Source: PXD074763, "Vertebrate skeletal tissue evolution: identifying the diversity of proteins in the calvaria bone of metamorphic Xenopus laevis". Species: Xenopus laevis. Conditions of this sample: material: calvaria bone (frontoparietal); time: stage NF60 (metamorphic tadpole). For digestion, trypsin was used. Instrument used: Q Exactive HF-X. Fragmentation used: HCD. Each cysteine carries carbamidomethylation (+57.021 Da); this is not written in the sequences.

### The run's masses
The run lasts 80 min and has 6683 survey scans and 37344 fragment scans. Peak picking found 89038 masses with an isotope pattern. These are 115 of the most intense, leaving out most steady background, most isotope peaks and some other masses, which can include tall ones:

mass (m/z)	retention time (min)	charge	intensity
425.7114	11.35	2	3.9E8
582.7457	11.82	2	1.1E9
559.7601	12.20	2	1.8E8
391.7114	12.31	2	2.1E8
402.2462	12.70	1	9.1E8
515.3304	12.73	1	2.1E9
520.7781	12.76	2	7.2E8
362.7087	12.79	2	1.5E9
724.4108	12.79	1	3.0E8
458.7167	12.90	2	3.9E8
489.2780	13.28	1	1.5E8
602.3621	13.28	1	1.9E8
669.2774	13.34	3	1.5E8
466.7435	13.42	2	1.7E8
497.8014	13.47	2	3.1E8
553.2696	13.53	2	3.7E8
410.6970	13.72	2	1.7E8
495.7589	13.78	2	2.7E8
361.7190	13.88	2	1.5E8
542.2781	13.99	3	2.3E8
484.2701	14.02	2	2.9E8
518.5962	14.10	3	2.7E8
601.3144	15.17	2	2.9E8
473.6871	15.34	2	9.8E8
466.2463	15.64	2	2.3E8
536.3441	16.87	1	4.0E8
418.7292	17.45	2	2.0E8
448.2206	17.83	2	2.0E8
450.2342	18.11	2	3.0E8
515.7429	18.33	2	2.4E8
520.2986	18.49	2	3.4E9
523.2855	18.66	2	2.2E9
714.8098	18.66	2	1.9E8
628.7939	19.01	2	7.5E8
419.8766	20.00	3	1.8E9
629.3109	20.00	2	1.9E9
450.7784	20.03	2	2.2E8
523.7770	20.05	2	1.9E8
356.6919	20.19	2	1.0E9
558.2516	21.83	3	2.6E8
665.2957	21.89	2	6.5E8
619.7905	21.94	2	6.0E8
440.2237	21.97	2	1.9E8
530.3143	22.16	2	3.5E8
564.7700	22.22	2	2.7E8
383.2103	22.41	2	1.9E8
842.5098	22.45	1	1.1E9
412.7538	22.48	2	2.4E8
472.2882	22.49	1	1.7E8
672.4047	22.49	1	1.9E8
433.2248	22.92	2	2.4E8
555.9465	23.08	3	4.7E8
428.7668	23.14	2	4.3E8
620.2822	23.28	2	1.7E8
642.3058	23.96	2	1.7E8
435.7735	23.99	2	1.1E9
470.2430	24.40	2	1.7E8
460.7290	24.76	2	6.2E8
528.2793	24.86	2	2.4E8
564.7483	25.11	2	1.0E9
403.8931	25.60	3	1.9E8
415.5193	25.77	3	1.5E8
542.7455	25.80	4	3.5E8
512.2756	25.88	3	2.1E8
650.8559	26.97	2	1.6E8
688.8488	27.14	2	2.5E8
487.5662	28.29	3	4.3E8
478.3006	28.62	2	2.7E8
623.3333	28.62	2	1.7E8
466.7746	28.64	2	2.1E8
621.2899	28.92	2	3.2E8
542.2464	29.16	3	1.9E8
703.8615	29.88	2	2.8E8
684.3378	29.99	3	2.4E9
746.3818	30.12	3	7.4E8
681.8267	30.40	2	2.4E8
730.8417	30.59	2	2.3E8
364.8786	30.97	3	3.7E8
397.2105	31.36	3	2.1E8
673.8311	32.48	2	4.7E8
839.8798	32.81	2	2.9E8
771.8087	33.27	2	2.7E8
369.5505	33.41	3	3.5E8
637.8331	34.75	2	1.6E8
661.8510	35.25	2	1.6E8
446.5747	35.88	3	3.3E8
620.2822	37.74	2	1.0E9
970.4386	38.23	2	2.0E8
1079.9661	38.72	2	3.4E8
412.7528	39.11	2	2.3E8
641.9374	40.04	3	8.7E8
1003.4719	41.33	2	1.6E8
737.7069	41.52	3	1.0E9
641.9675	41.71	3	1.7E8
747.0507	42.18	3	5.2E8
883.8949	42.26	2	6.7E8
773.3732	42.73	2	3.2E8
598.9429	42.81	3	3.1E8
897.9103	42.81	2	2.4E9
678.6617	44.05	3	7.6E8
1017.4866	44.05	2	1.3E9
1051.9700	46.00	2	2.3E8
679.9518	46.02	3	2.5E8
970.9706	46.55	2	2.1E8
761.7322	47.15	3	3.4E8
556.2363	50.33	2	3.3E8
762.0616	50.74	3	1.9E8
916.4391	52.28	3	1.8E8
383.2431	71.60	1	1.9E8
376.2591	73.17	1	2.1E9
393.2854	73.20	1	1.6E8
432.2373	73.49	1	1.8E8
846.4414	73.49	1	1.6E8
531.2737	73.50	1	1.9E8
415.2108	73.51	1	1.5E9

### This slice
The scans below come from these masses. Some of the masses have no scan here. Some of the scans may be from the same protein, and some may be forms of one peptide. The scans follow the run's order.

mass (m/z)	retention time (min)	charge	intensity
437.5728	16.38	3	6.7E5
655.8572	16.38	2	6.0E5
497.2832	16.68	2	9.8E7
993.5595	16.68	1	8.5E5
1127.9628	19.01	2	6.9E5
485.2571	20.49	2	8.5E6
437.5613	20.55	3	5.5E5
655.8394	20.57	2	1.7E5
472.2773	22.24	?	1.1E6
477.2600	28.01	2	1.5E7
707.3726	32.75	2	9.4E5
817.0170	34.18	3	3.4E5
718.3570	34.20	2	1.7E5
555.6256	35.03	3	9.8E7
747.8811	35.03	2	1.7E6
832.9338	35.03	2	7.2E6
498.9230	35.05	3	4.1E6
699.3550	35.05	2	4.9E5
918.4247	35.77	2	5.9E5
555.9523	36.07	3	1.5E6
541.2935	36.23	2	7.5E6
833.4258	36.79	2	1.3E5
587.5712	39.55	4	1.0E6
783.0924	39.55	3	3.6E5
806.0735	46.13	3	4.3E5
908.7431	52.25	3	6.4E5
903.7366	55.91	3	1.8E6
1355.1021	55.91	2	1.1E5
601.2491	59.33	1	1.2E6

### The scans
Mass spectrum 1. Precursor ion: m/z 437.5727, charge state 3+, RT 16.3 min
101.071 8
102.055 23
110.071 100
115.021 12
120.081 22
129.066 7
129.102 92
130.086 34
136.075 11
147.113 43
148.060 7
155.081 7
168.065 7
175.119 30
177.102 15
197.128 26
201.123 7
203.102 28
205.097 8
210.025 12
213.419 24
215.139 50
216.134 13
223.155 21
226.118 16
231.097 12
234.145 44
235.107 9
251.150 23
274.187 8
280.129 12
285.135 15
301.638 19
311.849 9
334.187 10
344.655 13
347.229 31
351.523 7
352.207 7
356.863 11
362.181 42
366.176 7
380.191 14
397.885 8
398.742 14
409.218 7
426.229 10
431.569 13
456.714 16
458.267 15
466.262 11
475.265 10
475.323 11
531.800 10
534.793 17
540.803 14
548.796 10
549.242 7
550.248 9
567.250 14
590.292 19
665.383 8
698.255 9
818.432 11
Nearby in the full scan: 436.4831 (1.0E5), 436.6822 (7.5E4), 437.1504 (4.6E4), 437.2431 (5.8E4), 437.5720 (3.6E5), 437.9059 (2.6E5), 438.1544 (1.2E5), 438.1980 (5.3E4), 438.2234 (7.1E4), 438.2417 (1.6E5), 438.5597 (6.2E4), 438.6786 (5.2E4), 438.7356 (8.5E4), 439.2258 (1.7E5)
Proposed peptides: {"ELHLDNNKLSK": "99%"}
Protein: Biglycan (bgn, Q9IB75)
Ions assigned: 110.071 imm. H; 129.102 y1-H2O; 215.139 a2; 234.145 y2; 147.113 y1; 362.181 b3-H2O; 130.086 y1-NH3; 347.229 y3; 102.055 a1; 251.150 int. LH; 223.155 int. LH-CO; 590.292 b5-H2O; 534.793 y9 2+; 380.191 b3; 431.569 precursor-H2O 3+; 216.134 y2-H2O; 818.432 y7; 475.323 y4; 356.863 y9 3+; 466.262 y8 2+; 475.265 b4-H2O; 201.123 int. LS; 366.176 int. HLD; 352.207 y6 2+

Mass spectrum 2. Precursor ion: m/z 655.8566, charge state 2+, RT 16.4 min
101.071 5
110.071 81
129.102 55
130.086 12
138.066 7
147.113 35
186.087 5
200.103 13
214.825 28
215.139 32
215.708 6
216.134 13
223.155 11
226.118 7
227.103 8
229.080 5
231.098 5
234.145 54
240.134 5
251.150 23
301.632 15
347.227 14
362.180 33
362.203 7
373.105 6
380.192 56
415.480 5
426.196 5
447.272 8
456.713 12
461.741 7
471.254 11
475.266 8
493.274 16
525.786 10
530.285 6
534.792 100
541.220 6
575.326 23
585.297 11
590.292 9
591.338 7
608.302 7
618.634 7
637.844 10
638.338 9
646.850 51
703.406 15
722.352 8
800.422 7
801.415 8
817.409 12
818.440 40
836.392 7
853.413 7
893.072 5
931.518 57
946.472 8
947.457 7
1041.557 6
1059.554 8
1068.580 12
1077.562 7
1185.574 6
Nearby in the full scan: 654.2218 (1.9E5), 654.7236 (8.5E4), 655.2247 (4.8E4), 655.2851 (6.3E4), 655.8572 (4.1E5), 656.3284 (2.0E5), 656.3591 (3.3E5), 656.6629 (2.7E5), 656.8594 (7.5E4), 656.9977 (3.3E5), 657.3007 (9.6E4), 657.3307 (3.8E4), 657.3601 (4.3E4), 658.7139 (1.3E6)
Same neutral mass as scan 1, in a different charge state and at about the same time. The peaks in common include scan 1's b3, y1, y2, y3, y7 and y9 2+.
Proposed peptides: {"ELHLDNNKLSK": "99%"}
Protein: Biglycan (bgn, Q9IB75)
Ions assigned: 534.792 y9 2+; 110.071 imm. H; 931.518 y8; 380.192 b3; 129.102 y1-H2O; 234.145 y2; 646.850 precursor-H2O 2+; 818.440 y7; 147.113 y1; 362.180 b3-H2O; 215.139 a2; 251.150 int. LH; 493.274 b4; 703.406 y6; 347.227 y3; 216.134 y2-H2O; 130.086 y1-NH3; 1068.580 y9; 223.155 int. LH-CO; 525.786 y9-H2O 2+; 590.292 b5-H2O; 946.472 b8-H2O; 475.266 b4-H2O; 801.415 y7-NH3; 722.352 b6; 1059.554 b9-H2O; 800.422 y7-H2O; 836.392 b7; 591.338 y10 2+; 608.302 b5; 947.457 b8-NH3; 1077.562 b9; 530.285 b9-H2O 2+

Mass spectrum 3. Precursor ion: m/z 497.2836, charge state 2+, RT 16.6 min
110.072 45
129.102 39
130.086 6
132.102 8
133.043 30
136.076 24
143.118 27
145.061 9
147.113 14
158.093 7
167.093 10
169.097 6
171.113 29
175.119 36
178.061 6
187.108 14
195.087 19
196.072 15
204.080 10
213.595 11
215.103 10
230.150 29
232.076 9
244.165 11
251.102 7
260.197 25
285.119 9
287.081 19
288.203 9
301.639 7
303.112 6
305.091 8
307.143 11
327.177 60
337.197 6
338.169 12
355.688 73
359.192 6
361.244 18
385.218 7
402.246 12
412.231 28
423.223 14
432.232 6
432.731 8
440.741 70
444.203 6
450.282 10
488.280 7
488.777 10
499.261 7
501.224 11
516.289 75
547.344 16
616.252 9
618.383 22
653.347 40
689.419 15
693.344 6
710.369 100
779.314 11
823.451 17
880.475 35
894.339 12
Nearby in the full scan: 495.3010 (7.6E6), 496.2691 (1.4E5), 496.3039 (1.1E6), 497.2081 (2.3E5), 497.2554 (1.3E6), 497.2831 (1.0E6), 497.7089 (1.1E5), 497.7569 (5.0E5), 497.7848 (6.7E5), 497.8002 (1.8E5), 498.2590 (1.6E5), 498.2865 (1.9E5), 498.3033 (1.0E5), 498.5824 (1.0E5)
Proposed peptides: {"LGLGHNNIR": "99%"}
Protein: Biglycan (bgn, Q9IB75)
Ions assigned: 710.369 y6; 516.289 y4; 355.688 y6 2+; 440.741 y8 2+; 327.177 y5 2+; 110.072 imm. H; 653.347 y5; 175.119 y1; 880.475 y8; 171.113 b2; 412.231 y7 2+; 143.118 a2; 195.087 int. GH; 823.451 y7; 402.246 y3; 167.093 int. GH-CO; 288.203 y2; 385.218 y3-NH3; 488.280 precursor-H2O 2+; 499.261 y4-NH3; 158.093 y1-NH3; 432.232 y8-NH3 2+; 693.344 y6-NH3

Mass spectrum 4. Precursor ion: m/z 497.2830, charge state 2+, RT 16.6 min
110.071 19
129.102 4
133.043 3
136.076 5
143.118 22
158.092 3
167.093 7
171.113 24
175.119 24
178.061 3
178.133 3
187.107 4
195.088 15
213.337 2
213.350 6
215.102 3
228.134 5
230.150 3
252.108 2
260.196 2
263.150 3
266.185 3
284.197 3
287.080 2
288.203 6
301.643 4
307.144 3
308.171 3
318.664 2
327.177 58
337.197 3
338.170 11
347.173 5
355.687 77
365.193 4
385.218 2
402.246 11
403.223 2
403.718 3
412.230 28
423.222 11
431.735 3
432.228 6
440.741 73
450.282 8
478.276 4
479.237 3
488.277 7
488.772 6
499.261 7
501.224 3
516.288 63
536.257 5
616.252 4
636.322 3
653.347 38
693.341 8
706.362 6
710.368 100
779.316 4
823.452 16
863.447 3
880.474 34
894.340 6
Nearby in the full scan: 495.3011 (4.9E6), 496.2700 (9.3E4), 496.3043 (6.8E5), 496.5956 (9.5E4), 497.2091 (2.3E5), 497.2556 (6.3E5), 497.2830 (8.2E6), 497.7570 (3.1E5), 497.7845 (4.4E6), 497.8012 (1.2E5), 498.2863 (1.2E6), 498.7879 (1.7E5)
Same precursor as scan 3 and at about the same time. The peaks in common include scan 3's y5, y5 2+, y6, y6 2+, y7, y7 2+, y8 and y8 2+.
Proposed peptides: {"LGLGHNNIR": "99%"}
Protein: Biglycan (bgn, Q9IB75)
Ions assigned: 710.368 y6; 355.687 y6 2+; 440.741 y8 2+; 516.288 y4; 327.177 y5 2+; 653.347 y5; 880.474 y8; 412.230 y7 2+; 171.113 b2; 175.119 y1; 143.118 a2; 110.071 imm. H; 823.452 y7; 195.088 int. GH; 402.246 y3; 450.282 a5; 693.341 y6-NH3; 488.277 precursor-H2O 2+; 167.093 int. GH-CO; 499.261 y4-NH3; 488.772 precursor-NH3 2+; 288.203 y2; 432.228 y8-NH3 2+; 706.362 b7; 228.134 int. NI; 347.173 y6-NH3 2+; 365.193 int. GLGH; 478.276 b5; 863.447 y8-NH3; 308.171 int. LGH; 636.322 y5-NH3; 158.092 y1-NH3; 284.197 b3; 403.718 y7-NH3 2+; 479.237 int. HNNI; 266.185 b3-H2O; 318.664 y5-NH3 2+; 252.108 int. HN; 385.218 y3-NH3

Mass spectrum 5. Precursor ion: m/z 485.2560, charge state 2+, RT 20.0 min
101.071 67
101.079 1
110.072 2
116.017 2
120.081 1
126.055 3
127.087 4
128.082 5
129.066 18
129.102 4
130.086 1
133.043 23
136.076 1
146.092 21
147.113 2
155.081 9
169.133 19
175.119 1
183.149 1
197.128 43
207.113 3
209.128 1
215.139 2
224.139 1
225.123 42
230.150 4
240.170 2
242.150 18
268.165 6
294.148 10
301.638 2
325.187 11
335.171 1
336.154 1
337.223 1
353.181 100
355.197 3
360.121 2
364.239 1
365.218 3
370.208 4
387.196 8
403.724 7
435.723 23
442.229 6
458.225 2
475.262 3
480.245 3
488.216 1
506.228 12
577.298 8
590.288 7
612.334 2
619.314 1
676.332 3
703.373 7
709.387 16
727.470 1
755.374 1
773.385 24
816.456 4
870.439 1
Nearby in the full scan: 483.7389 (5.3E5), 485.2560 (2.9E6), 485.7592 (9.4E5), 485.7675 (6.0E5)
Proposed peptides: {"VPPGLPDM(ox)K": "99%"}
Protein: Biglycan (bgn, Q9IB75)
Ions assigned: 197.128 b2; 773.385 y7; 435.723 y8 2+; 169.133 a2; 709.387 y7-CH4SO; 506.228 y4; 294.148 y2; 387.196 y7 2+; 577.298 int. PPGLPD; 403.724 y8-CH4SO 2+; 268.165 int. PGL; 442.229 y4-CH4SO; 129.102 y1-H2O; 230.150 y2-CH4SO; 480.245 int. PGLPD; 355.197 y7-CH4SO 2+; 365.218 int. PPGL; 676.332 y6; 147.113 y1; 360.121 int. PDM(ox); 612.334 y6-CH4SO; 488.216 y4-H2O; 870.439 y8; 755.374 y7-H2O; 619.314 y5; 130.086 y1-NH3

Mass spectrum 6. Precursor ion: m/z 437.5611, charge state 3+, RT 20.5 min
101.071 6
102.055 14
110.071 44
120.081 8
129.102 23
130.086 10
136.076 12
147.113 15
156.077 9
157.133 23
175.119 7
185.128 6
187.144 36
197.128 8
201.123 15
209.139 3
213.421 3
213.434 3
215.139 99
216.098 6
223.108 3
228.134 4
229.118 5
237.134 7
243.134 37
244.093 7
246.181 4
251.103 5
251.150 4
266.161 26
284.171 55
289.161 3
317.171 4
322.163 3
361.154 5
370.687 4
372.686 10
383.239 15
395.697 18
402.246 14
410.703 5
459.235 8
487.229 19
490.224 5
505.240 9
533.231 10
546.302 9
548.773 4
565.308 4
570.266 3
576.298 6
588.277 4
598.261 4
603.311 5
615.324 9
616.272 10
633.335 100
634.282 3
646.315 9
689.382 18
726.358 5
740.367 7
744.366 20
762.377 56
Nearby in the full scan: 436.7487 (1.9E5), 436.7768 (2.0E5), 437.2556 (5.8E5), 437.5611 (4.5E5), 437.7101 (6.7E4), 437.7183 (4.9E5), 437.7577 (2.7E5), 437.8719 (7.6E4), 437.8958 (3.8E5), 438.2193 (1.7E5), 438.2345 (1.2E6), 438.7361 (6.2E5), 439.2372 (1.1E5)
Proposed peptides: {"TLNELHLDNNK": "99%"}
Protein: Biglycan (bgn, Q9IB75)
Ions assigned: 215.139 b2; 110.071 imm. H; 187.144 a2; 129.102 y1-H2O; 147.113 y1; 102.055 imm. E; 130.086 y1-NH3; 197.128 b2-H2O; 740.367 y6; 603.311 y5; 490.224 y4; 548.773 y9 2+; 370.687 y6 2+

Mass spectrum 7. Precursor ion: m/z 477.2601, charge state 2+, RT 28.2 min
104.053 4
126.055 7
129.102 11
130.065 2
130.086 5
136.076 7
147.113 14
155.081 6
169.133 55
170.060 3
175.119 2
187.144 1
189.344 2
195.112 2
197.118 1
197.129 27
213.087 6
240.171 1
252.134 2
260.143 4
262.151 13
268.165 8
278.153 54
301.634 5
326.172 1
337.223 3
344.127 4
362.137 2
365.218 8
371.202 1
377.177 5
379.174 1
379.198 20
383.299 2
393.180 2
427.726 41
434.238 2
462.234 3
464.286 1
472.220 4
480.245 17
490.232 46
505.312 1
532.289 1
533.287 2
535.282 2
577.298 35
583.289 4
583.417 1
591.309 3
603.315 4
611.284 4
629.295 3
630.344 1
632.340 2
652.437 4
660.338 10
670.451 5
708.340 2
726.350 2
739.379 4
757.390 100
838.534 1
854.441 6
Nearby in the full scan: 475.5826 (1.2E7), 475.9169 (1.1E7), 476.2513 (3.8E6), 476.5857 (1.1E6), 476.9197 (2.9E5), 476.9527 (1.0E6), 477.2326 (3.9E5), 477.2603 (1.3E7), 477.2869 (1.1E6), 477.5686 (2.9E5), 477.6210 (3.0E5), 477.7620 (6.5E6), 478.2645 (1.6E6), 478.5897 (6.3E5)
Relative to scan 5, this peptide measures about 15.99 Da lighter. Shared peaks include scan 5's b2 and y1. Shifted by that mass: that scan's y2 to 278.153, y4 to 490.232, y5 to 603.315, y6 to 660.338, y7 to 757.390.
Proposed peptides: {"VPPGLPDMK": "99%"}
Protein: Biglycan (bgn, Q9IB75)
Ions assigned: 757.390 y7; 169.133 a2; 278.153 y2; 490.232 y4; 427.726 y8 2+; 577.298 int. PPGLPD; 197.129 b2; 379.198 y7 2+; 480.245 int. PGLPD; 147.113 y1; 129.102 y1-H2O; 660.338 y6; 365.218 int. PPGL; 268.165 int. PGL; 213.087 int. PD; 155.081 int. PG; 854.441 y8; 130.086 y1-NH3; 739.379 y7-H2O; 344.127 int. PDM; 603.315 y5; 260.143 y2-H2O; 611.284 int. PGLPDM; 104.053 imm. M; 472.220 y4-H2O; 393.180 y3; 252.134 int. PPG; 195.112 int. PP; 464.286 b5; 326.172 int. LPD

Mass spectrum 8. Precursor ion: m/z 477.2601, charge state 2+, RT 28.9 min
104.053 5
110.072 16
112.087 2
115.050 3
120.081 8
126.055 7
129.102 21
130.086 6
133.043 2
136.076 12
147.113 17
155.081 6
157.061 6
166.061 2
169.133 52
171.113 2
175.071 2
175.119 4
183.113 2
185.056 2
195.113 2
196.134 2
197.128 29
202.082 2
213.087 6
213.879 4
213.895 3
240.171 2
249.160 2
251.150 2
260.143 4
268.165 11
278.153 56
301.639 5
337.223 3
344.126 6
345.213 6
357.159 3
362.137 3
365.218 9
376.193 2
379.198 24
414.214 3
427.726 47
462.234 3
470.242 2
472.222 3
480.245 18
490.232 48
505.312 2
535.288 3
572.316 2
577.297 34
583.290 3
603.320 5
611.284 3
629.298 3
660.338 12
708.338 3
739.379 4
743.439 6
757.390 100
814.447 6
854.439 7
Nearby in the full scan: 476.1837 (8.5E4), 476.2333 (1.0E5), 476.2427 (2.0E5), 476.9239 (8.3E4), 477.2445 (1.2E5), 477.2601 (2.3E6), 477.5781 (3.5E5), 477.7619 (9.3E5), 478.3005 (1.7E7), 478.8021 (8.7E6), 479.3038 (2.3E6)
Same precursor as scan 7. Shared peaks include that scan's y2, y4, y5, y6, y7, y7 2+, y8 and y8 2+.
Proposed peptides: {"VPPGLPDMK": "99%"}
Protein: Biglycan (bgn, Q9IB75)
Ions assigned: 757.390 y7; 278.153 y2; 169.133 a2; 490.232 y4; 427.726 y8 2+; 577.297 int. PPGLPD; 197.128 b2; 379.198 y7 2+; 129.102 y1-H2O; 480.245 int. PGLPD; 147.113 y1; 660.338 y6; 268.165 int. PGL; 365.218 int. PPGL; 854.439 y8; 130.086 y1-NH3; 155.081 int. PG; 344.126 int. PDM; 213.087 int. PD; 104.053 imm. M; 603.320 y5; 260.143 y2-H2O; 739.379 y7-H2O; 611.284 int. PGLPDM; 472.222 y4-H2O; 171.113 int. GL; 195.113 int. PP

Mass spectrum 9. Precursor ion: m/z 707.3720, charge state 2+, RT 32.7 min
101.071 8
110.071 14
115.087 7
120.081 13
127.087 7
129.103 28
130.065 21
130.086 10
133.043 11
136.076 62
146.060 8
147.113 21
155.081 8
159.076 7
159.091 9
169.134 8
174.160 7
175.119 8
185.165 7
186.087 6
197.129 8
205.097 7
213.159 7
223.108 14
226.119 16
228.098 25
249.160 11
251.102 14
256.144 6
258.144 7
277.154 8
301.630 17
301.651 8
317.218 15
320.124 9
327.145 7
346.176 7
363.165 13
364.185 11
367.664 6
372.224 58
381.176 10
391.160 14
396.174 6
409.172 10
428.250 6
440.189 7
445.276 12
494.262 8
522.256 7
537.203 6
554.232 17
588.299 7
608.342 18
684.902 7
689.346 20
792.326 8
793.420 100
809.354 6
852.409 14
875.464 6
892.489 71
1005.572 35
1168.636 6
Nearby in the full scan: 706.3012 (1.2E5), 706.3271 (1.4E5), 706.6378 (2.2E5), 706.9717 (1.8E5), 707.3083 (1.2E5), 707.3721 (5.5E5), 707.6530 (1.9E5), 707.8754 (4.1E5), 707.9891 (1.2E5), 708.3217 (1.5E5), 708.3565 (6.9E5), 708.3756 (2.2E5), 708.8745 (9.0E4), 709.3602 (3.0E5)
Proposed peptides: no reliable match

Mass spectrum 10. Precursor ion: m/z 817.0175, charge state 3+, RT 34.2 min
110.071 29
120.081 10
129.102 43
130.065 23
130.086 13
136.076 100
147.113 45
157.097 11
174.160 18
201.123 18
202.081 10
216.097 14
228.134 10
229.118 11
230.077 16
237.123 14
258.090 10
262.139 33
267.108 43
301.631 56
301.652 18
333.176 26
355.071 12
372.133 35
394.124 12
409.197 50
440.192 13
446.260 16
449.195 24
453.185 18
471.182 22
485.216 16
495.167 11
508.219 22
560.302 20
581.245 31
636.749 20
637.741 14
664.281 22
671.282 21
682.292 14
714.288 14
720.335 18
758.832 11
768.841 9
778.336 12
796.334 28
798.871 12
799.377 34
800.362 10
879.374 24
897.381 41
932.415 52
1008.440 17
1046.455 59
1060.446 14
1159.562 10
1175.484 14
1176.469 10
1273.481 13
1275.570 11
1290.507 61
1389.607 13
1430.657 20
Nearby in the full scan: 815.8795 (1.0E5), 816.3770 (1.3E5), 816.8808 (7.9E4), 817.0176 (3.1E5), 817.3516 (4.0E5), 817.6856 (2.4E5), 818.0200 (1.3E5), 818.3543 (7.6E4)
Proposed peptides: {"HEWQTNTYDDINDPCNLADK": "99%"}
Protein: Cofilin-1-B (cfl1-b, P45593)
Ions assigned: 136.076 imm. Y; 1290.507 b10; 1046.455 y9; 932.415 y8; 409.197 y7 2+; 147.113 y1; 129.102 y1-H2O; 267.108 b2; 897.381 b7; 372.133 int. PCN; 799.377 y7-H2O; 262.139 y2; 581.245 b4; 110.071 imm. H; 796.334 b6; 333.176 y3; 879.374 b7-H2O; 449.195 b7 2+; 664.281 b5-H2O; 671.282 int. PCNLAD; 636.749 b10-H2O 2+; 560.302 y5; 720.335 y6; 201.123 int. DI-CO; 453.185 b3; 485.216 int. PCNL; 230.077 int. ND; 446.260 y4; 682.292 b5; 216.097 int. TN; 1060.446 b8; 1175.484 b9; 440.192 b7-H2O 2+; 1273.481 b10-NH3; 130.086 y1-NH3; 1389.607 y12; 394.124 int. YDD; 229.118 int. DI; 228.134 int. IN; 202.081 int. ND-CO; 800.362 y7-NH3; 258.090 int. PC

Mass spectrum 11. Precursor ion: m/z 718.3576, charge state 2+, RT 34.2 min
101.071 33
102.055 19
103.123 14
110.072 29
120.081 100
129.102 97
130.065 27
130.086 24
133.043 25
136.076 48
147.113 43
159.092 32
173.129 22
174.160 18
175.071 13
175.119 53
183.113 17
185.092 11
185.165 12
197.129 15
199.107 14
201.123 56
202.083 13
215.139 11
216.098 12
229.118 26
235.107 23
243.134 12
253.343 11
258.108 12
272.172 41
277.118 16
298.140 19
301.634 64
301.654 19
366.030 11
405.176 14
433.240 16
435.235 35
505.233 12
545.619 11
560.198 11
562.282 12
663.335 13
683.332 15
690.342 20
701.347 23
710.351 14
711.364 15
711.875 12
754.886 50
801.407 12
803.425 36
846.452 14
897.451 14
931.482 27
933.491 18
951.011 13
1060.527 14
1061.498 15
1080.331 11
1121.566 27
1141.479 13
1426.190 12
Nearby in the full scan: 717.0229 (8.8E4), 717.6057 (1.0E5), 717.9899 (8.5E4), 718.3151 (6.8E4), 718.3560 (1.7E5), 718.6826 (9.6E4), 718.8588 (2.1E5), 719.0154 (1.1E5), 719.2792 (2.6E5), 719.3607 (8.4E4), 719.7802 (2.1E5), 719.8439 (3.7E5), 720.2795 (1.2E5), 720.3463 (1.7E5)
Proposed peptides: {"LDFEQLQESQAK": "99%"}
Protein: Golgi membrane protein 1 L homeolog (golm1.L, A0A1L8HYD6)
Ions assigned: 120.081 imm. F; 129.102 y1-H2O; 201.123 a2; 147.113 y1; 803.425 y7; 101.071 imm. Q; 931.482 y8; 229.118 b2; 130.086 y1-NH3; 690.342 y6; 102.055 imm. E; 433.240 y4; 405.176 int. FEQ; 1060.527 y9; 562.282 y5; 505.233 b4

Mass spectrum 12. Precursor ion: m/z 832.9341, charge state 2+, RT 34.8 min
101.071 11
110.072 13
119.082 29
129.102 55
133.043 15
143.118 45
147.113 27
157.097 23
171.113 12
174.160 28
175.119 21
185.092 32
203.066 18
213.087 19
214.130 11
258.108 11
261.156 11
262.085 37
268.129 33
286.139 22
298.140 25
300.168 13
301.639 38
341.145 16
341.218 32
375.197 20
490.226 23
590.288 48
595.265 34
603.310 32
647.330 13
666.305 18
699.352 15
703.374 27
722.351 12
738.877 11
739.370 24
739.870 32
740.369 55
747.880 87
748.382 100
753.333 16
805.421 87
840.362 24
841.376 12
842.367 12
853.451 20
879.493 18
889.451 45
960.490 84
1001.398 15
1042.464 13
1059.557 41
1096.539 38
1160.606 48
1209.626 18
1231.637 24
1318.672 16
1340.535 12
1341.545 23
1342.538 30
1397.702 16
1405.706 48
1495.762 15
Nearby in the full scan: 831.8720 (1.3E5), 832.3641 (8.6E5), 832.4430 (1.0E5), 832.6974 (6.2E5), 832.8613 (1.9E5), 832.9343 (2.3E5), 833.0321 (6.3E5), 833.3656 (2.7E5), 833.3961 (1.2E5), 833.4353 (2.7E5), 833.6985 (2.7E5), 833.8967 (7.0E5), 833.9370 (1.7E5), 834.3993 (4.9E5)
Against scan 6, this peptide measures about 354.19 Da heavier. Shared peaks include scan 6's y1, y4, y5 and y6.
Proposed peptides: {"GLPSTLNELHLDNNK": "99%"}
Protein: Biglycan (bgn, Q9IB75)
Ions assigned: 748.382 y13 2+ 13C; 747.880 y13 2+; 129.102 y1-H2O; 740.369 y6; 143.118 a2; 1096.539 y9; 268.129 int. PST-H2O; 603.310 y5; 739.870 y13-NH3 2+ 13C; 147.113 y1; 739.370 y13-NH3 2+; 490.226 y4; 286.139 int. PST; 375.197 y3; 853.451 y7; 1209.626 y10; 1397.702 y12; 699.352 y12 2+; 110.072 imm. H; 647.330 y11-NH3 2+; 171.113 b2; 261.156 y2; 738.877 y13-H2O 2+
Further peaks fit a co-eluting peptide: TCSSATVAWLGTQER/2 at m/z 833.90, with 175.119 y1; 262.085 b2; 590.288 y5; 703.374 y6; 889.451 y7; 960.490 y8; 1059.557 y9; 1160.606 y10; 1231.637 y11; 1318.672 y12; 1405.706 y13

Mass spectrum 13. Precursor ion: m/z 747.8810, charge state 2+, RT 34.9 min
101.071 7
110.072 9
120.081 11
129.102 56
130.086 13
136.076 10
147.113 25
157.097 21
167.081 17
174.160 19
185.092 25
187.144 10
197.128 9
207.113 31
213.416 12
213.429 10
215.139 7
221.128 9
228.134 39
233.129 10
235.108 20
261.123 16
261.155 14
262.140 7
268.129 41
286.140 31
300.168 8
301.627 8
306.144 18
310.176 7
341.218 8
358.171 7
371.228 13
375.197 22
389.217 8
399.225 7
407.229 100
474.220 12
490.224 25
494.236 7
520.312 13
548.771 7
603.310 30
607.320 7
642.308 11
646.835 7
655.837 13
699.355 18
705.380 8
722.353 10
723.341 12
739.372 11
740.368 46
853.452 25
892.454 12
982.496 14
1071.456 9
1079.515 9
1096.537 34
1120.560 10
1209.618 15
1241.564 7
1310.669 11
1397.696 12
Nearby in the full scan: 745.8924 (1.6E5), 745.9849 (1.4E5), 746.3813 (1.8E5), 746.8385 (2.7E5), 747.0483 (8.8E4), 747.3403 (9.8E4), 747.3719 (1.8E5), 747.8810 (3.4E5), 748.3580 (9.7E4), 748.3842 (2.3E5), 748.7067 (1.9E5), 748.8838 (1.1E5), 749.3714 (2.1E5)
Relative to scan 12, this peptide measures about 170.11 Da lighter. The two peak together, so the shorter may have broken off the longer in the ion source. Shared peaks include scan 12's y4, y5, y6, y7, y9, y10, y12 and y12 2+.
Proposed peptides: {"PSTLNELHLDNNK": "99%"}
Protein: Biglycan (bgn, Q9IB75)
Ions assigned: 129.102 y1-H2O; 740.368 y6; 268.129 b3-H2O; 228.134 int. LN; 1096.537 y9; 286.140 b3; 603.310 y5; 185.092 b2; 853.452 y7; 147.113 y1; 490.224 y4; 375.197 y3; 157.097 a2; 699.355 y12 2+; 167.081 b2-H2O; 1209.618 y10; 982.496 y8; 261.155 y2; 655.837 y11 2+; 130.086 y1-NH3; 371.228 a4; 1397.696 y12; 723.341 y6-NH3; 892.454 b8; 739.372 precursor-NH3 2+; 642.308 b6; 1310.669 y11; 722.353 y6-H2O; 187.144 int. TL-CO; 1120.560 b10; 1079.515 y9-NH3; 110.072 imm. H; 197.128 int. TL-H2O; 494.236 int. NELH; 646.835 y11-H2O 2+; 399.225 b4; 548.771 y9 2+; 358.171 y3-NH3; 215.139 int. TL

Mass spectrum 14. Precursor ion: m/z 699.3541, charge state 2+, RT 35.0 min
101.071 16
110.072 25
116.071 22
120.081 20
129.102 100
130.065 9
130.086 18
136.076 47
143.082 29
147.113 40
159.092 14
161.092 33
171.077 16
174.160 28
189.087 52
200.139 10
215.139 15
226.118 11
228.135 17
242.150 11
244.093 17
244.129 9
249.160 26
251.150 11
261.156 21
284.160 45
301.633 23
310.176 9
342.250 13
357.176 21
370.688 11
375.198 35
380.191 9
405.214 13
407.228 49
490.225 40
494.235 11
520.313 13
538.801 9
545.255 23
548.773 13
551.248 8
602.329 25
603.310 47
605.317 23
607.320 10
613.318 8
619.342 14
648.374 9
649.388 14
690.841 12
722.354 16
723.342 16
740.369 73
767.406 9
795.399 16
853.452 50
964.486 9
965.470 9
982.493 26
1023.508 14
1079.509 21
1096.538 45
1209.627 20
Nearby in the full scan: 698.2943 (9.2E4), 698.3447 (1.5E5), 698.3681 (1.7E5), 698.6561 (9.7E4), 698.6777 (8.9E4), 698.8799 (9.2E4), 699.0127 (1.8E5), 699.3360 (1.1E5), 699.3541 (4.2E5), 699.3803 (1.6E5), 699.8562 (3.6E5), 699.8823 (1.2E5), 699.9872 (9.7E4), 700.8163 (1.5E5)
Compared with scan 6, this peptide measures about 87.03 Da heavier. Shared peaks include that scan's y1, y4, y5, y6, y6 2+ and y9 2+.
Proposed peptides: {"STLNELHLDNNK": "99%"}
Protein: Biglycan (bgn, Q9IB75)
Ions assigned: 129.102 y1-H2O; 740.369 y6; 189.087 b2; 853.452 y7; 603.310 y5; 1096.538 y9; 284.160 b3-H2O; 490.225 y4; 147.113 y1; 375.198 y3; 161.092 a2; 982.493 y8; 110.072 imm. H; 545.255 b5; 605.317 y10 2+; 357.176 int. LNE; 261.156 y2; 1079.509 y9-NH3; 1209.627 y10; 130.086 y1-NH3; 244.093 int. NE; 228.135 int. LN; 171.077 b2-H2O; 795.399 b7; 722.354 y6-H2O; 723.342 y6-NH3; 215.139 int. TL; 1023.508 b9; 548.773 y9 2+; 690.841 precursor-NH3 2+; 494.235 int. NELH; 251.150 int. LH; 370.688 y6 2+; 200.139 int. LN-CO; 244.129 y2-NH3; 965.470 y8-NH3; 767.406 a7; 964.486 y8-H2O; 380.191 int. ELH

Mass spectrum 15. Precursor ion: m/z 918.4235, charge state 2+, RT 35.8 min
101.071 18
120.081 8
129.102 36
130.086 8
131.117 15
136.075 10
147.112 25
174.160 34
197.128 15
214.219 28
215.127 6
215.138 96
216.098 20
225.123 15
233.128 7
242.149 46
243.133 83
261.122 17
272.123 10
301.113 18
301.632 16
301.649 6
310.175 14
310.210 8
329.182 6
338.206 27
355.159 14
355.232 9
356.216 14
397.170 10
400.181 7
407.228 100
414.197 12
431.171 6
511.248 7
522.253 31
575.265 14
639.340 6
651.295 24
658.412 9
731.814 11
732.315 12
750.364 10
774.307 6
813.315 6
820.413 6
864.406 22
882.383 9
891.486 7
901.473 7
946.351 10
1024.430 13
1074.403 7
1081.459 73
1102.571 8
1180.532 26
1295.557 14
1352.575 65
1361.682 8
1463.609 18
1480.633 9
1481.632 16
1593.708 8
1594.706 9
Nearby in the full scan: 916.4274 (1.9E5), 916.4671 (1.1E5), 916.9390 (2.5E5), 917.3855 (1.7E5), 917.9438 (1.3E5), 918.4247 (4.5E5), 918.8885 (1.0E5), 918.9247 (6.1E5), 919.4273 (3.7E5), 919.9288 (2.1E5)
Proposed peptides: {"EILQGDVGCNVEDPYK": "99%"}
Protein: Cofilin-1-B (cfl1-b, P45593)
Ions assigned: 407.228 y3; 215.138 a2; 243.133 b2; 1081.459 y9; 1352.575 y12; 242.149 int. LQ; 129.102 y1-H2O; 522.253 y4; 338.206 b3-H2O; 1180.532 y10; 147.112 y1; 651.295 y5; 864.406 y7; 101.071 imm. Q; 301.113 int. QGD; 1463.609 y13-NH3; 261.122 int. PY; 225.123 b2-H2O; 1295.557 y11; 356.216 b3; 310.175 y2; 1024.430 y8; 414.197 int. LQGD; 732.315 y13-H2O 2+ 13C; 731.814 y13-H2O 2+; 136.075 imm. Y; 272.123 int. GDV; 750.364 y6; 355.232 int. ILQ; 1594.706 y14 13C; 1480.633 y13; 130.086 y1-NH3; 1593.708 y14; 233.128 int. PY-CO; 400.181 int. QGDV; 431.171 int. VGCN

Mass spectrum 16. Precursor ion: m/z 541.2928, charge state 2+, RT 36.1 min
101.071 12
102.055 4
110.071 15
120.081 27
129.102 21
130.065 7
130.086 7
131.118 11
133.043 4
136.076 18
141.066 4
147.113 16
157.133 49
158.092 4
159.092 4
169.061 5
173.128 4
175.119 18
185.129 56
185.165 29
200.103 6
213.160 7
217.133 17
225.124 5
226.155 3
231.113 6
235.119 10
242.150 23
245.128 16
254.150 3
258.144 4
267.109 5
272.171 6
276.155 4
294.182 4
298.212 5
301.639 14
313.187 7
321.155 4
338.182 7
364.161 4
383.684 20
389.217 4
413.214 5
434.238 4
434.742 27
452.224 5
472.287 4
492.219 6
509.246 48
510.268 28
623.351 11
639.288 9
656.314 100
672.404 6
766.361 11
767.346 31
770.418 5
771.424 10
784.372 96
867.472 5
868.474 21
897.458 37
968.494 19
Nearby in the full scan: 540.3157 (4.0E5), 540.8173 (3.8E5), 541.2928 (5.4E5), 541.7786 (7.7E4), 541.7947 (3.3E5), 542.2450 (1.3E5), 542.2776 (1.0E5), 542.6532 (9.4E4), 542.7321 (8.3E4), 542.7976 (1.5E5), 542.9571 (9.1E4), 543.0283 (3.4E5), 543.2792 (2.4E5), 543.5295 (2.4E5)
Proposed peptides: {"LAIQFGNYR": "99%"}
Protein: Biglycan (bgn, Q9IB75)
Ions assigned: 656.314 y5; 784.372 y6; 185.129 b2; 157.133 a2; 509.246 y4; 897.458 y7; 767.346 y6-NH3; 120.081 imm. F; 242.150 int. IQ; 968.494 y8; 175.119 y1; 136.076 imm. Y; 101.071 imm. Q; 639.288 y5-NH3; 313.187 int. AIQ; 338.182 y2; 492.219 y4-NH3; 298.212 b3; 452.224 y3; 321.155 y2-NH3; 158.092 y1-NH3; 389.217 int. IQF

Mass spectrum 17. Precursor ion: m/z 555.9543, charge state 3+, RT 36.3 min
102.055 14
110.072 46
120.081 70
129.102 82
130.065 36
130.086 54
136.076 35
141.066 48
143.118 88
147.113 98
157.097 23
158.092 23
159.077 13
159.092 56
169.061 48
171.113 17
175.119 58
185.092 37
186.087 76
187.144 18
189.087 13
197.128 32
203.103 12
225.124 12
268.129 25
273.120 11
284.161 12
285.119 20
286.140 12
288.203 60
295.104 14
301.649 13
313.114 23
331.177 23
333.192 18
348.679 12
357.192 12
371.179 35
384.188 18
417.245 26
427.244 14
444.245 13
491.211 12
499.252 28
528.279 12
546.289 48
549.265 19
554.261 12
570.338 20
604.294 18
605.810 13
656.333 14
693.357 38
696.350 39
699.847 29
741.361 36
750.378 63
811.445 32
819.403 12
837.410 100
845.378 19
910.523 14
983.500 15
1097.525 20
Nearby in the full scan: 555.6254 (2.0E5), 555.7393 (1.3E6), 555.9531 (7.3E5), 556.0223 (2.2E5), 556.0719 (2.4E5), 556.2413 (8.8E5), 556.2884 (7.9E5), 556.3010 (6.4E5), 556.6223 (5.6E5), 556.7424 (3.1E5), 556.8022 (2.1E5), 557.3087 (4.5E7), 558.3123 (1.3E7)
Against scan 12, this peptide measures about 0.99 Da heavier. Shared peaks include scan 12's b2 and y1. Moved by the same mass, divided by the ion's charge: scan 12's y4 to 491.211, y5 to 604.294, y6 to 741.361, y9 to 1097.525, y12 2+ to 699.847.
Proposed peptides: {"GLPSTLNELHLDNN(deam)K": "75%", "GLPSTLNELHLDN(deam)NK": "20%"}
The doubt is over which residue is modified.
Protein: Biglycan (bgn, Q9IB75)
Ions assigned for the leading candidate: 837.410 y7-NH3; 147.113 y1; 143.118 a2; 129.102 y1-H2O; 130.086 y1-NH3; 110.072 imm. H; 741.361 y6; 371.179 y6 2+; 699.847 y12 2+; 499.252 y13 3+; 268.129 int. PST-H2O; 1097.525 y9; 549.265 y9 2+; 604.294 y5; 171.113 b2; 656.333 y11 2+; 102.055 imm. E; 605.810 y10 2+; 286.140 int. PST; 491.211 y4

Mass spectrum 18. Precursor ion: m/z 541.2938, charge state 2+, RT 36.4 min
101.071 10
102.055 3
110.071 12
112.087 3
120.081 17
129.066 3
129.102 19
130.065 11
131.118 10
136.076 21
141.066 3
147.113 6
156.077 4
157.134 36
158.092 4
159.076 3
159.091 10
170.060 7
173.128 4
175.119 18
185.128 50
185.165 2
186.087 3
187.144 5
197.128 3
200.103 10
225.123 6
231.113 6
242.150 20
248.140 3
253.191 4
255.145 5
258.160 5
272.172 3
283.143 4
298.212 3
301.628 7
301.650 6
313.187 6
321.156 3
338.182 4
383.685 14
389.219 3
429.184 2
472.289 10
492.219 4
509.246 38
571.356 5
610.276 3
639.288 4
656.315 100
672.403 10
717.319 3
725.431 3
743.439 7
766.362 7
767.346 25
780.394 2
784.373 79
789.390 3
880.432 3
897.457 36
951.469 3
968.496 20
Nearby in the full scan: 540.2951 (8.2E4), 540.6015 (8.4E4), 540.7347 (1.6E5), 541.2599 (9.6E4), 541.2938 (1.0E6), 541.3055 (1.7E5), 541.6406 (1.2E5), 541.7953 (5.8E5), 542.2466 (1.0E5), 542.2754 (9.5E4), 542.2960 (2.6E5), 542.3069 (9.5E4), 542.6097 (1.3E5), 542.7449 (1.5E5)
Same precursor as scan 16 and at about the same time. Recurring here: that scan's b3, y1, y2, y4, y5, y6, y7 and y8.
Proposed peptides: {"LAIQFGNYR": "99%"}
Protein: Biglycan (bgn, Q9IB75)
Ions assigned: 656.315 y5; 784.373 y6; 185.128 b2; 509.246 y4; 897.457 y7; 157.134 a2; 767.346 y6-NH3; 136.076 imm. Y; 242.150 int. IQ; 968.496 y8; 175.119 y1; 120.081 imm. F; 101.071 imm. Q; 313.187 int. AIQ; 338.182 y2; 492.219 y4-NH3; 639.288 y5-NH3; 158.092 y1-NH3; 321.156 y2-NH3; 951.469 y8-NH3; 298.212 b3; 112.087 imm. R-NH3; 880.432 y7-NH3; 389.219 int. IQF

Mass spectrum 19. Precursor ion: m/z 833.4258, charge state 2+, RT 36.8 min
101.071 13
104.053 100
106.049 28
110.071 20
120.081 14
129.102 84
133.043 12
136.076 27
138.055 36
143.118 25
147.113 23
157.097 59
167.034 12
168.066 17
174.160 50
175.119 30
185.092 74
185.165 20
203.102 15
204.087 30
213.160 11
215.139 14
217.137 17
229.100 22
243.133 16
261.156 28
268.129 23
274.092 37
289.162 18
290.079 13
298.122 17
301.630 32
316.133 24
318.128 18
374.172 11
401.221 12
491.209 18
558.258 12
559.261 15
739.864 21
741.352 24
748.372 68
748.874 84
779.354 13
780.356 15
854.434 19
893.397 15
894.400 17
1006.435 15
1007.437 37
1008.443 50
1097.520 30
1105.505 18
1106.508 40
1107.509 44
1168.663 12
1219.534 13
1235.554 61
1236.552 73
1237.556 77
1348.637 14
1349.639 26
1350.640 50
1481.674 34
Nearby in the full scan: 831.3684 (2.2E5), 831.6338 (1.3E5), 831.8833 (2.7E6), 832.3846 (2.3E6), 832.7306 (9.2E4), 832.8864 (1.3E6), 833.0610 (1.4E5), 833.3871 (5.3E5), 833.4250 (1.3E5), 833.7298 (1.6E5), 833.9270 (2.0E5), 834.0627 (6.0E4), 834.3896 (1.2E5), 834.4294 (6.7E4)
Compared with scan 12, this peptide measures about 0.98 Da heavier. The peaks in common include that scan's y1 and y2. Shifted by that mass, divided by the ion's charge: that scan's y4 to 491.209, y6 to 741.352, y7 to 854.434, y9 to 1097.520, y13 2+ to 748.372.
Proposed peptides: {"GLPSTLNELHLDN(deam)NK": "65%", "GLPSTLNELHLDNN(deam)K": "15%"}
The doubt is over which residue is modified.
Protein: Biglycan (bgn, Q9IB75)
Ions assigned for the leading candidate: 129.102 y1-H2O; 748.874 y13 2+ 13C; 748.372 y13 2+; 1097.520 y9; 261.156 y2; 143.118 a2; 741.352 y6; 147.113 y1; 739.864 y13-NH3 2+; 110.071 imm. H; 854.434 y7; 491.209 y4

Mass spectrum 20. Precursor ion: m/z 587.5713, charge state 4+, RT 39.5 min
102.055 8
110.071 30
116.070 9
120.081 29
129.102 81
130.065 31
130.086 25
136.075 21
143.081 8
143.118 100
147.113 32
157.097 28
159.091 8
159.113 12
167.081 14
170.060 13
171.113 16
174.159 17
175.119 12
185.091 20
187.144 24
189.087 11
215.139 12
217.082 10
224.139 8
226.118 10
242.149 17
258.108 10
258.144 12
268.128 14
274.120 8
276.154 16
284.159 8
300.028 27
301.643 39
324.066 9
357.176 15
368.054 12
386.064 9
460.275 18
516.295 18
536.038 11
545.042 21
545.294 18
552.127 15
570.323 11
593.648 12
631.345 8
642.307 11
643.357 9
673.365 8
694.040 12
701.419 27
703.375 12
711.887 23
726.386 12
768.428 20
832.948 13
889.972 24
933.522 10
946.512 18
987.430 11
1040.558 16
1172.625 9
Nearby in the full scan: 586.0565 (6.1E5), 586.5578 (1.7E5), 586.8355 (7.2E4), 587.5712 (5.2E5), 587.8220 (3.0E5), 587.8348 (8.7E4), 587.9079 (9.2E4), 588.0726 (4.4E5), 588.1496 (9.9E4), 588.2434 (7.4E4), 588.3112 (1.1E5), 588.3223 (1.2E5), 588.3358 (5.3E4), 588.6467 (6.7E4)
Compared with scan 12, this peptide measures about 682.40 Da heavier. Recurring here: that scan's b2 and y1. Moved by the same mass, divided by the ion's charge: scan 12's y4 to 1172.625 (y10 here), y12 2+ to 1040.558 (y18 2+ here).
Proposed peptides: {"GLPSTLNELHLDNNKIQAIEK": "99%"}
Protein: Biglycan (bgn, Q9IB75)
Ions assigned: 143.118 a2; 129.102 y1-H2O; 147.113 y1; 110.071 imm. H; 157.097 int. PS-CO; 701.419 y6; 130.086 y1-NH3; 889.972 y15 2+; 187.144 int. TL-CO; 711.887 y12 2+; 545.042 y19 4+; 768.428 y13 2+; 185.091 int. PS; 946.512 y16 2+; 460.275 y4; 545.294 y19 4+ 13C; 242.149 int. IQ; 276.154 y2; 171.113 b2; 1040.558 y18 2+; 357.176 int. LNE; 167.081 int. PS-H2O; 832.948 y14 2+; 726.386 y19 3+; 703.375 y12-NH3 2+; 258.144 y2-H2O; 593.648 y15 3+; 694.040 y18 3+; 215.139 int. TL; 570.323 y5-H2O; 642.307 int. PSTLNE; 189.087 int. ST; 643.357 y11 2+; 1172.625 y10; 102.055 imm. E; 631.345 y16 3+

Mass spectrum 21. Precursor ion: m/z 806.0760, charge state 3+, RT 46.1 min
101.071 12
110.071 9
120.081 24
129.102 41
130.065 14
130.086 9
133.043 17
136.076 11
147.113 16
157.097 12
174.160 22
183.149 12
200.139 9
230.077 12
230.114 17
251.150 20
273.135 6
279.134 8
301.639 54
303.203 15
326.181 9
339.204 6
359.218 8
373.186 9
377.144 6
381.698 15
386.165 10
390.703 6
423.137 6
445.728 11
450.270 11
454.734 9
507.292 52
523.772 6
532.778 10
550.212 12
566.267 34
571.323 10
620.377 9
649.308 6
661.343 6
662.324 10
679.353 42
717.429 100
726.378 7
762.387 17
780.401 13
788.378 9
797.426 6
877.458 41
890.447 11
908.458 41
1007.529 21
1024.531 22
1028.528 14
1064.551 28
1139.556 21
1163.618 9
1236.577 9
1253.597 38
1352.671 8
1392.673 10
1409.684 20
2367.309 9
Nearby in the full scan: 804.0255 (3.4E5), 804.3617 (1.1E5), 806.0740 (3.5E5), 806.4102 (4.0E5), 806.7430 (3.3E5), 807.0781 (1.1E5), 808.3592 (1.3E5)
Proposed peptides: {"LHSNNITQVGVNDFCPIGFGVK": "99%"}
Protein: Biglycan (bgn, Q9IB75)
Ions assigned: 717.429 y7; 507.292 y5; 679.353 b6; 877.458 y8; 129.102 y1-H2O; 908.458 b8; 1253.597 y11; 566.267 b5; 1064.551 b10; 120.081 imm. F; 1024.531 y9; 1007.529 b9; 1139.556 y10; 1409.684 y13; 251.150 b2; 230.114 int. TQ; 133.043 imm. C(cam); 762.387 b7-H2O; 147.113 y1; 381.698 b7-H2O 2+; 303.203 y3; 780.401 b7; 230.077 int. ND; 101.071 imm. Q; 157.097 int. VG; 450.270 y4; 890.447 b8-H2O; 445.728 b8-H2O 2+; 386.165 int. GVND; 532.778 b10 2+; 571.323 int. PIGFGV; 662.324 b6-NH3; 110.071 imm. H; 454.734 b8 2+; 620.377 y6; 1236.577 y11-NH3; 1163.618 b11; 130.086 y1-NH3; 359.218 y7 2+; 1352.671 y12; 390.703 b7 2+; 661.343 b6-H2O; 377.144 int. NDF; 523.772 b10-H2O 2+

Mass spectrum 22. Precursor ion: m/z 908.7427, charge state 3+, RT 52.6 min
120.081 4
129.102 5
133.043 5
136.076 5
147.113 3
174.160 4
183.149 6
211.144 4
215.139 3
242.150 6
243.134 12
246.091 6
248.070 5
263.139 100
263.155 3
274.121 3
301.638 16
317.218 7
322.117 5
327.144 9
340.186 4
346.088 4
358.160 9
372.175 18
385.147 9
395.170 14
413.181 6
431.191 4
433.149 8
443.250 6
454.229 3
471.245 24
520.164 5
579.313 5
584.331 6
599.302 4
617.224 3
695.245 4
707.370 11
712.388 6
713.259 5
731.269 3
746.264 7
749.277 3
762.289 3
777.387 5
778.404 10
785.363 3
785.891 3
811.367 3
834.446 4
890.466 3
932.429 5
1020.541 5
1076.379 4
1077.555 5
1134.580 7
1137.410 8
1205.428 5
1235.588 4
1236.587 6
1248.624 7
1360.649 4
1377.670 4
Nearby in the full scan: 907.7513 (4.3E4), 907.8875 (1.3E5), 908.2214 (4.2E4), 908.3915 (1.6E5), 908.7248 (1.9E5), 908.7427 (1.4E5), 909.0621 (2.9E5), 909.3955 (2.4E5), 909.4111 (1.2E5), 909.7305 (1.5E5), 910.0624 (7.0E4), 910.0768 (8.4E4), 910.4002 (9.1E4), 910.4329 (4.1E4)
Proposed peptides: {"NMNCIEM(ox)GGNPLENGGIEAGAFDGLK": "99%"}
Protein: Biglycan (bgn, Q9IB75)
Ions assigned: 707.370 y7; 778.404 y8; 1137.410 b10; 1134.580 y12; 317.218 y3; 1248.624 y13; 246.091 b2; 1077.555 y11; 129.102 y1-H2O; 579.313 y5; 520.164 b4; 1020.541 y10; 133.043 imm. C(cam); 340.186 int. PLE; 1360.649 y14-NH3; 120.081 imm. F; 1377.670 y14; 785.891 y16-NH3 2+; 147.113 y1; 762.289 b6; 454.229 y9 2+

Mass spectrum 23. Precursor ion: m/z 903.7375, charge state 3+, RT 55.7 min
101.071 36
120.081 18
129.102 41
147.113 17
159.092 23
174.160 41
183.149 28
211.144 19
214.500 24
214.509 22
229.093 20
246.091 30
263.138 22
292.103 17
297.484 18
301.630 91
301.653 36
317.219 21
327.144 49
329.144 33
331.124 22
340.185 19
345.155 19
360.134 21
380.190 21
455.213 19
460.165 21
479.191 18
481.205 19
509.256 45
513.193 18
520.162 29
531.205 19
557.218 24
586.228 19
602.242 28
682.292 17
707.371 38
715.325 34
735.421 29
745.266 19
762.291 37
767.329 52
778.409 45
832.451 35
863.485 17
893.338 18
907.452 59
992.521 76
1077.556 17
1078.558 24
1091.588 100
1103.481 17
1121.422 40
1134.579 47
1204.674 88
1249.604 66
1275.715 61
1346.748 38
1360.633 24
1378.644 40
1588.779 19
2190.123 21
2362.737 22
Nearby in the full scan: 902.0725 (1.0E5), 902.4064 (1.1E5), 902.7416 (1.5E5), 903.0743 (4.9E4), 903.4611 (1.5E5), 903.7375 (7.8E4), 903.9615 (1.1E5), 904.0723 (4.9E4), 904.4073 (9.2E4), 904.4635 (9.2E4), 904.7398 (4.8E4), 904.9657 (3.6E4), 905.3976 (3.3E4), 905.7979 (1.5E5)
Compared with scan 22, the neutral mass is about 15.02 Da lighter. The peaks in common include scan 22's b4, b6, y1, y3, y7, y8, y11 and y12.
Proposed peptides: {"NMNCIEMGGNPLEN(deam)GGIEAGAFDGLK": "99%"}
Protein: Biglycan (bgn, Q9IB75)
Ions assigned: 1249.604 y13; 907.452 y9; 1134.579 y12; 778.409 y8; 129.102 y1-H2O; 1378.644 y14; 1121.422 b10; 707.371 y7; 762.291 b6; 329.144 int. EAGA; 246.091 b2; 520.162 b4; 1360.633 y14-H2O; 360.134 b3; 317.219 y3; 229.093 int. GGN; 745.266 b6-NH3; 340.185 int. PLE; 455.213 int. PLEN(deam); 1588.779 y16; 120.081 imm. F; 893.338 b7; 1077.556 y11; 147.113 y1

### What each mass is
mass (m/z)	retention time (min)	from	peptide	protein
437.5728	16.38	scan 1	ELHLDNNKLSK	bgn
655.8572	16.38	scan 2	ELHLDNNKLSK	bgn
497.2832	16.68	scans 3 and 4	LGLGHNNIR	bgn
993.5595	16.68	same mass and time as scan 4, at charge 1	LGLGHNNIR	bgn
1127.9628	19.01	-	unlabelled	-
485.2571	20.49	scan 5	VPPGLPDM(ox)K	bgn
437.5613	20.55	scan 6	TLNELHLDNNK	bgn
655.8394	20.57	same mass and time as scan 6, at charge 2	TLNELHLDNNK	bgn
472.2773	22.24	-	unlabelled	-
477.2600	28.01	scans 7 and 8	VPPGLPDMK	bgn
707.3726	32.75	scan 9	unlabelled	-
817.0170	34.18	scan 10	HEWQTNTYDDINDPCNLADK	cfl1-b
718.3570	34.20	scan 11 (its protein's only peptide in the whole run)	LDFEQLQESQAK	golm1.L (rests on one peptide)
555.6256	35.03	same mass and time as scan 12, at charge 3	GLPSTLNELHLDNNK	bgn
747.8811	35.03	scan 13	PSTLNELHLDNNK	bgn
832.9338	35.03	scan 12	GLPSTLNELHLDNNK	bgn
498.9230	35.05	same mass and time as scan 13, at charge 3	PSTLNELHLDNNK	bgn
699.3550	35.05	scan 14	STLNELHLDNNK	bgn
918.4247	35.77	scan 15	EILQGDVGCNVEDPYK	cfl1-b
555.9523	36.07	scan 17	GLPSTLNELHLDNN(deam)K (site uncertain)	bgn
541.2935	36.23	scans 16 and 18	LAIQFGNYR	bgn
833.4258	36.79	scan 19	GLPSTLNELHLDN(deam)NK (site uncertain)	bgn
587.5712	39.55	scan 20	GLPSTLNELHLDNNKIQAIEK	bgn
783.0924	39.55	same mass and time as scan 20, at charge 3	GLPSTLNELHLDNNKIQAIEK	bgn
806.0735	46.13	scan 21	LHSNNITQVGVNDFCPIGFGVK	bgn
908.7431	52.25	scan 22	NMNCIEM(ox)GGNPLENGGIEAGAFDGLK	bgn
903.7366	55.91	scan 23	NMNCIEMGGNPLEN(deam)GGIEAGAFDGLK	bgn
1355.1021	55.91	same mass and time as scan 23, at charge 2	NMNCIEMGGNPLEN(deam)GGIEAGAFDGLK	bgn
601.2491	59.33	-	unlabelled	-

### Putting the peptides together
- Scans 1, 2, 3, 4, 5, 6, 7, 8, 12, 13, 14, 16, 17, 18, 19, 20, 21, 22 and 23: 11 peptides of Biglycan (bgn, Q9IB75). These scans cover residues 184-209, 226-246, 258-266, 281-300, 307-328 and 359-367 of its 368 residues.
- Scans 10 and 15: 2 peptides of Cofilin-1-B (cfl1-b, P45593). These scans cover residues 54-69 and 133-152 of its 168 residues.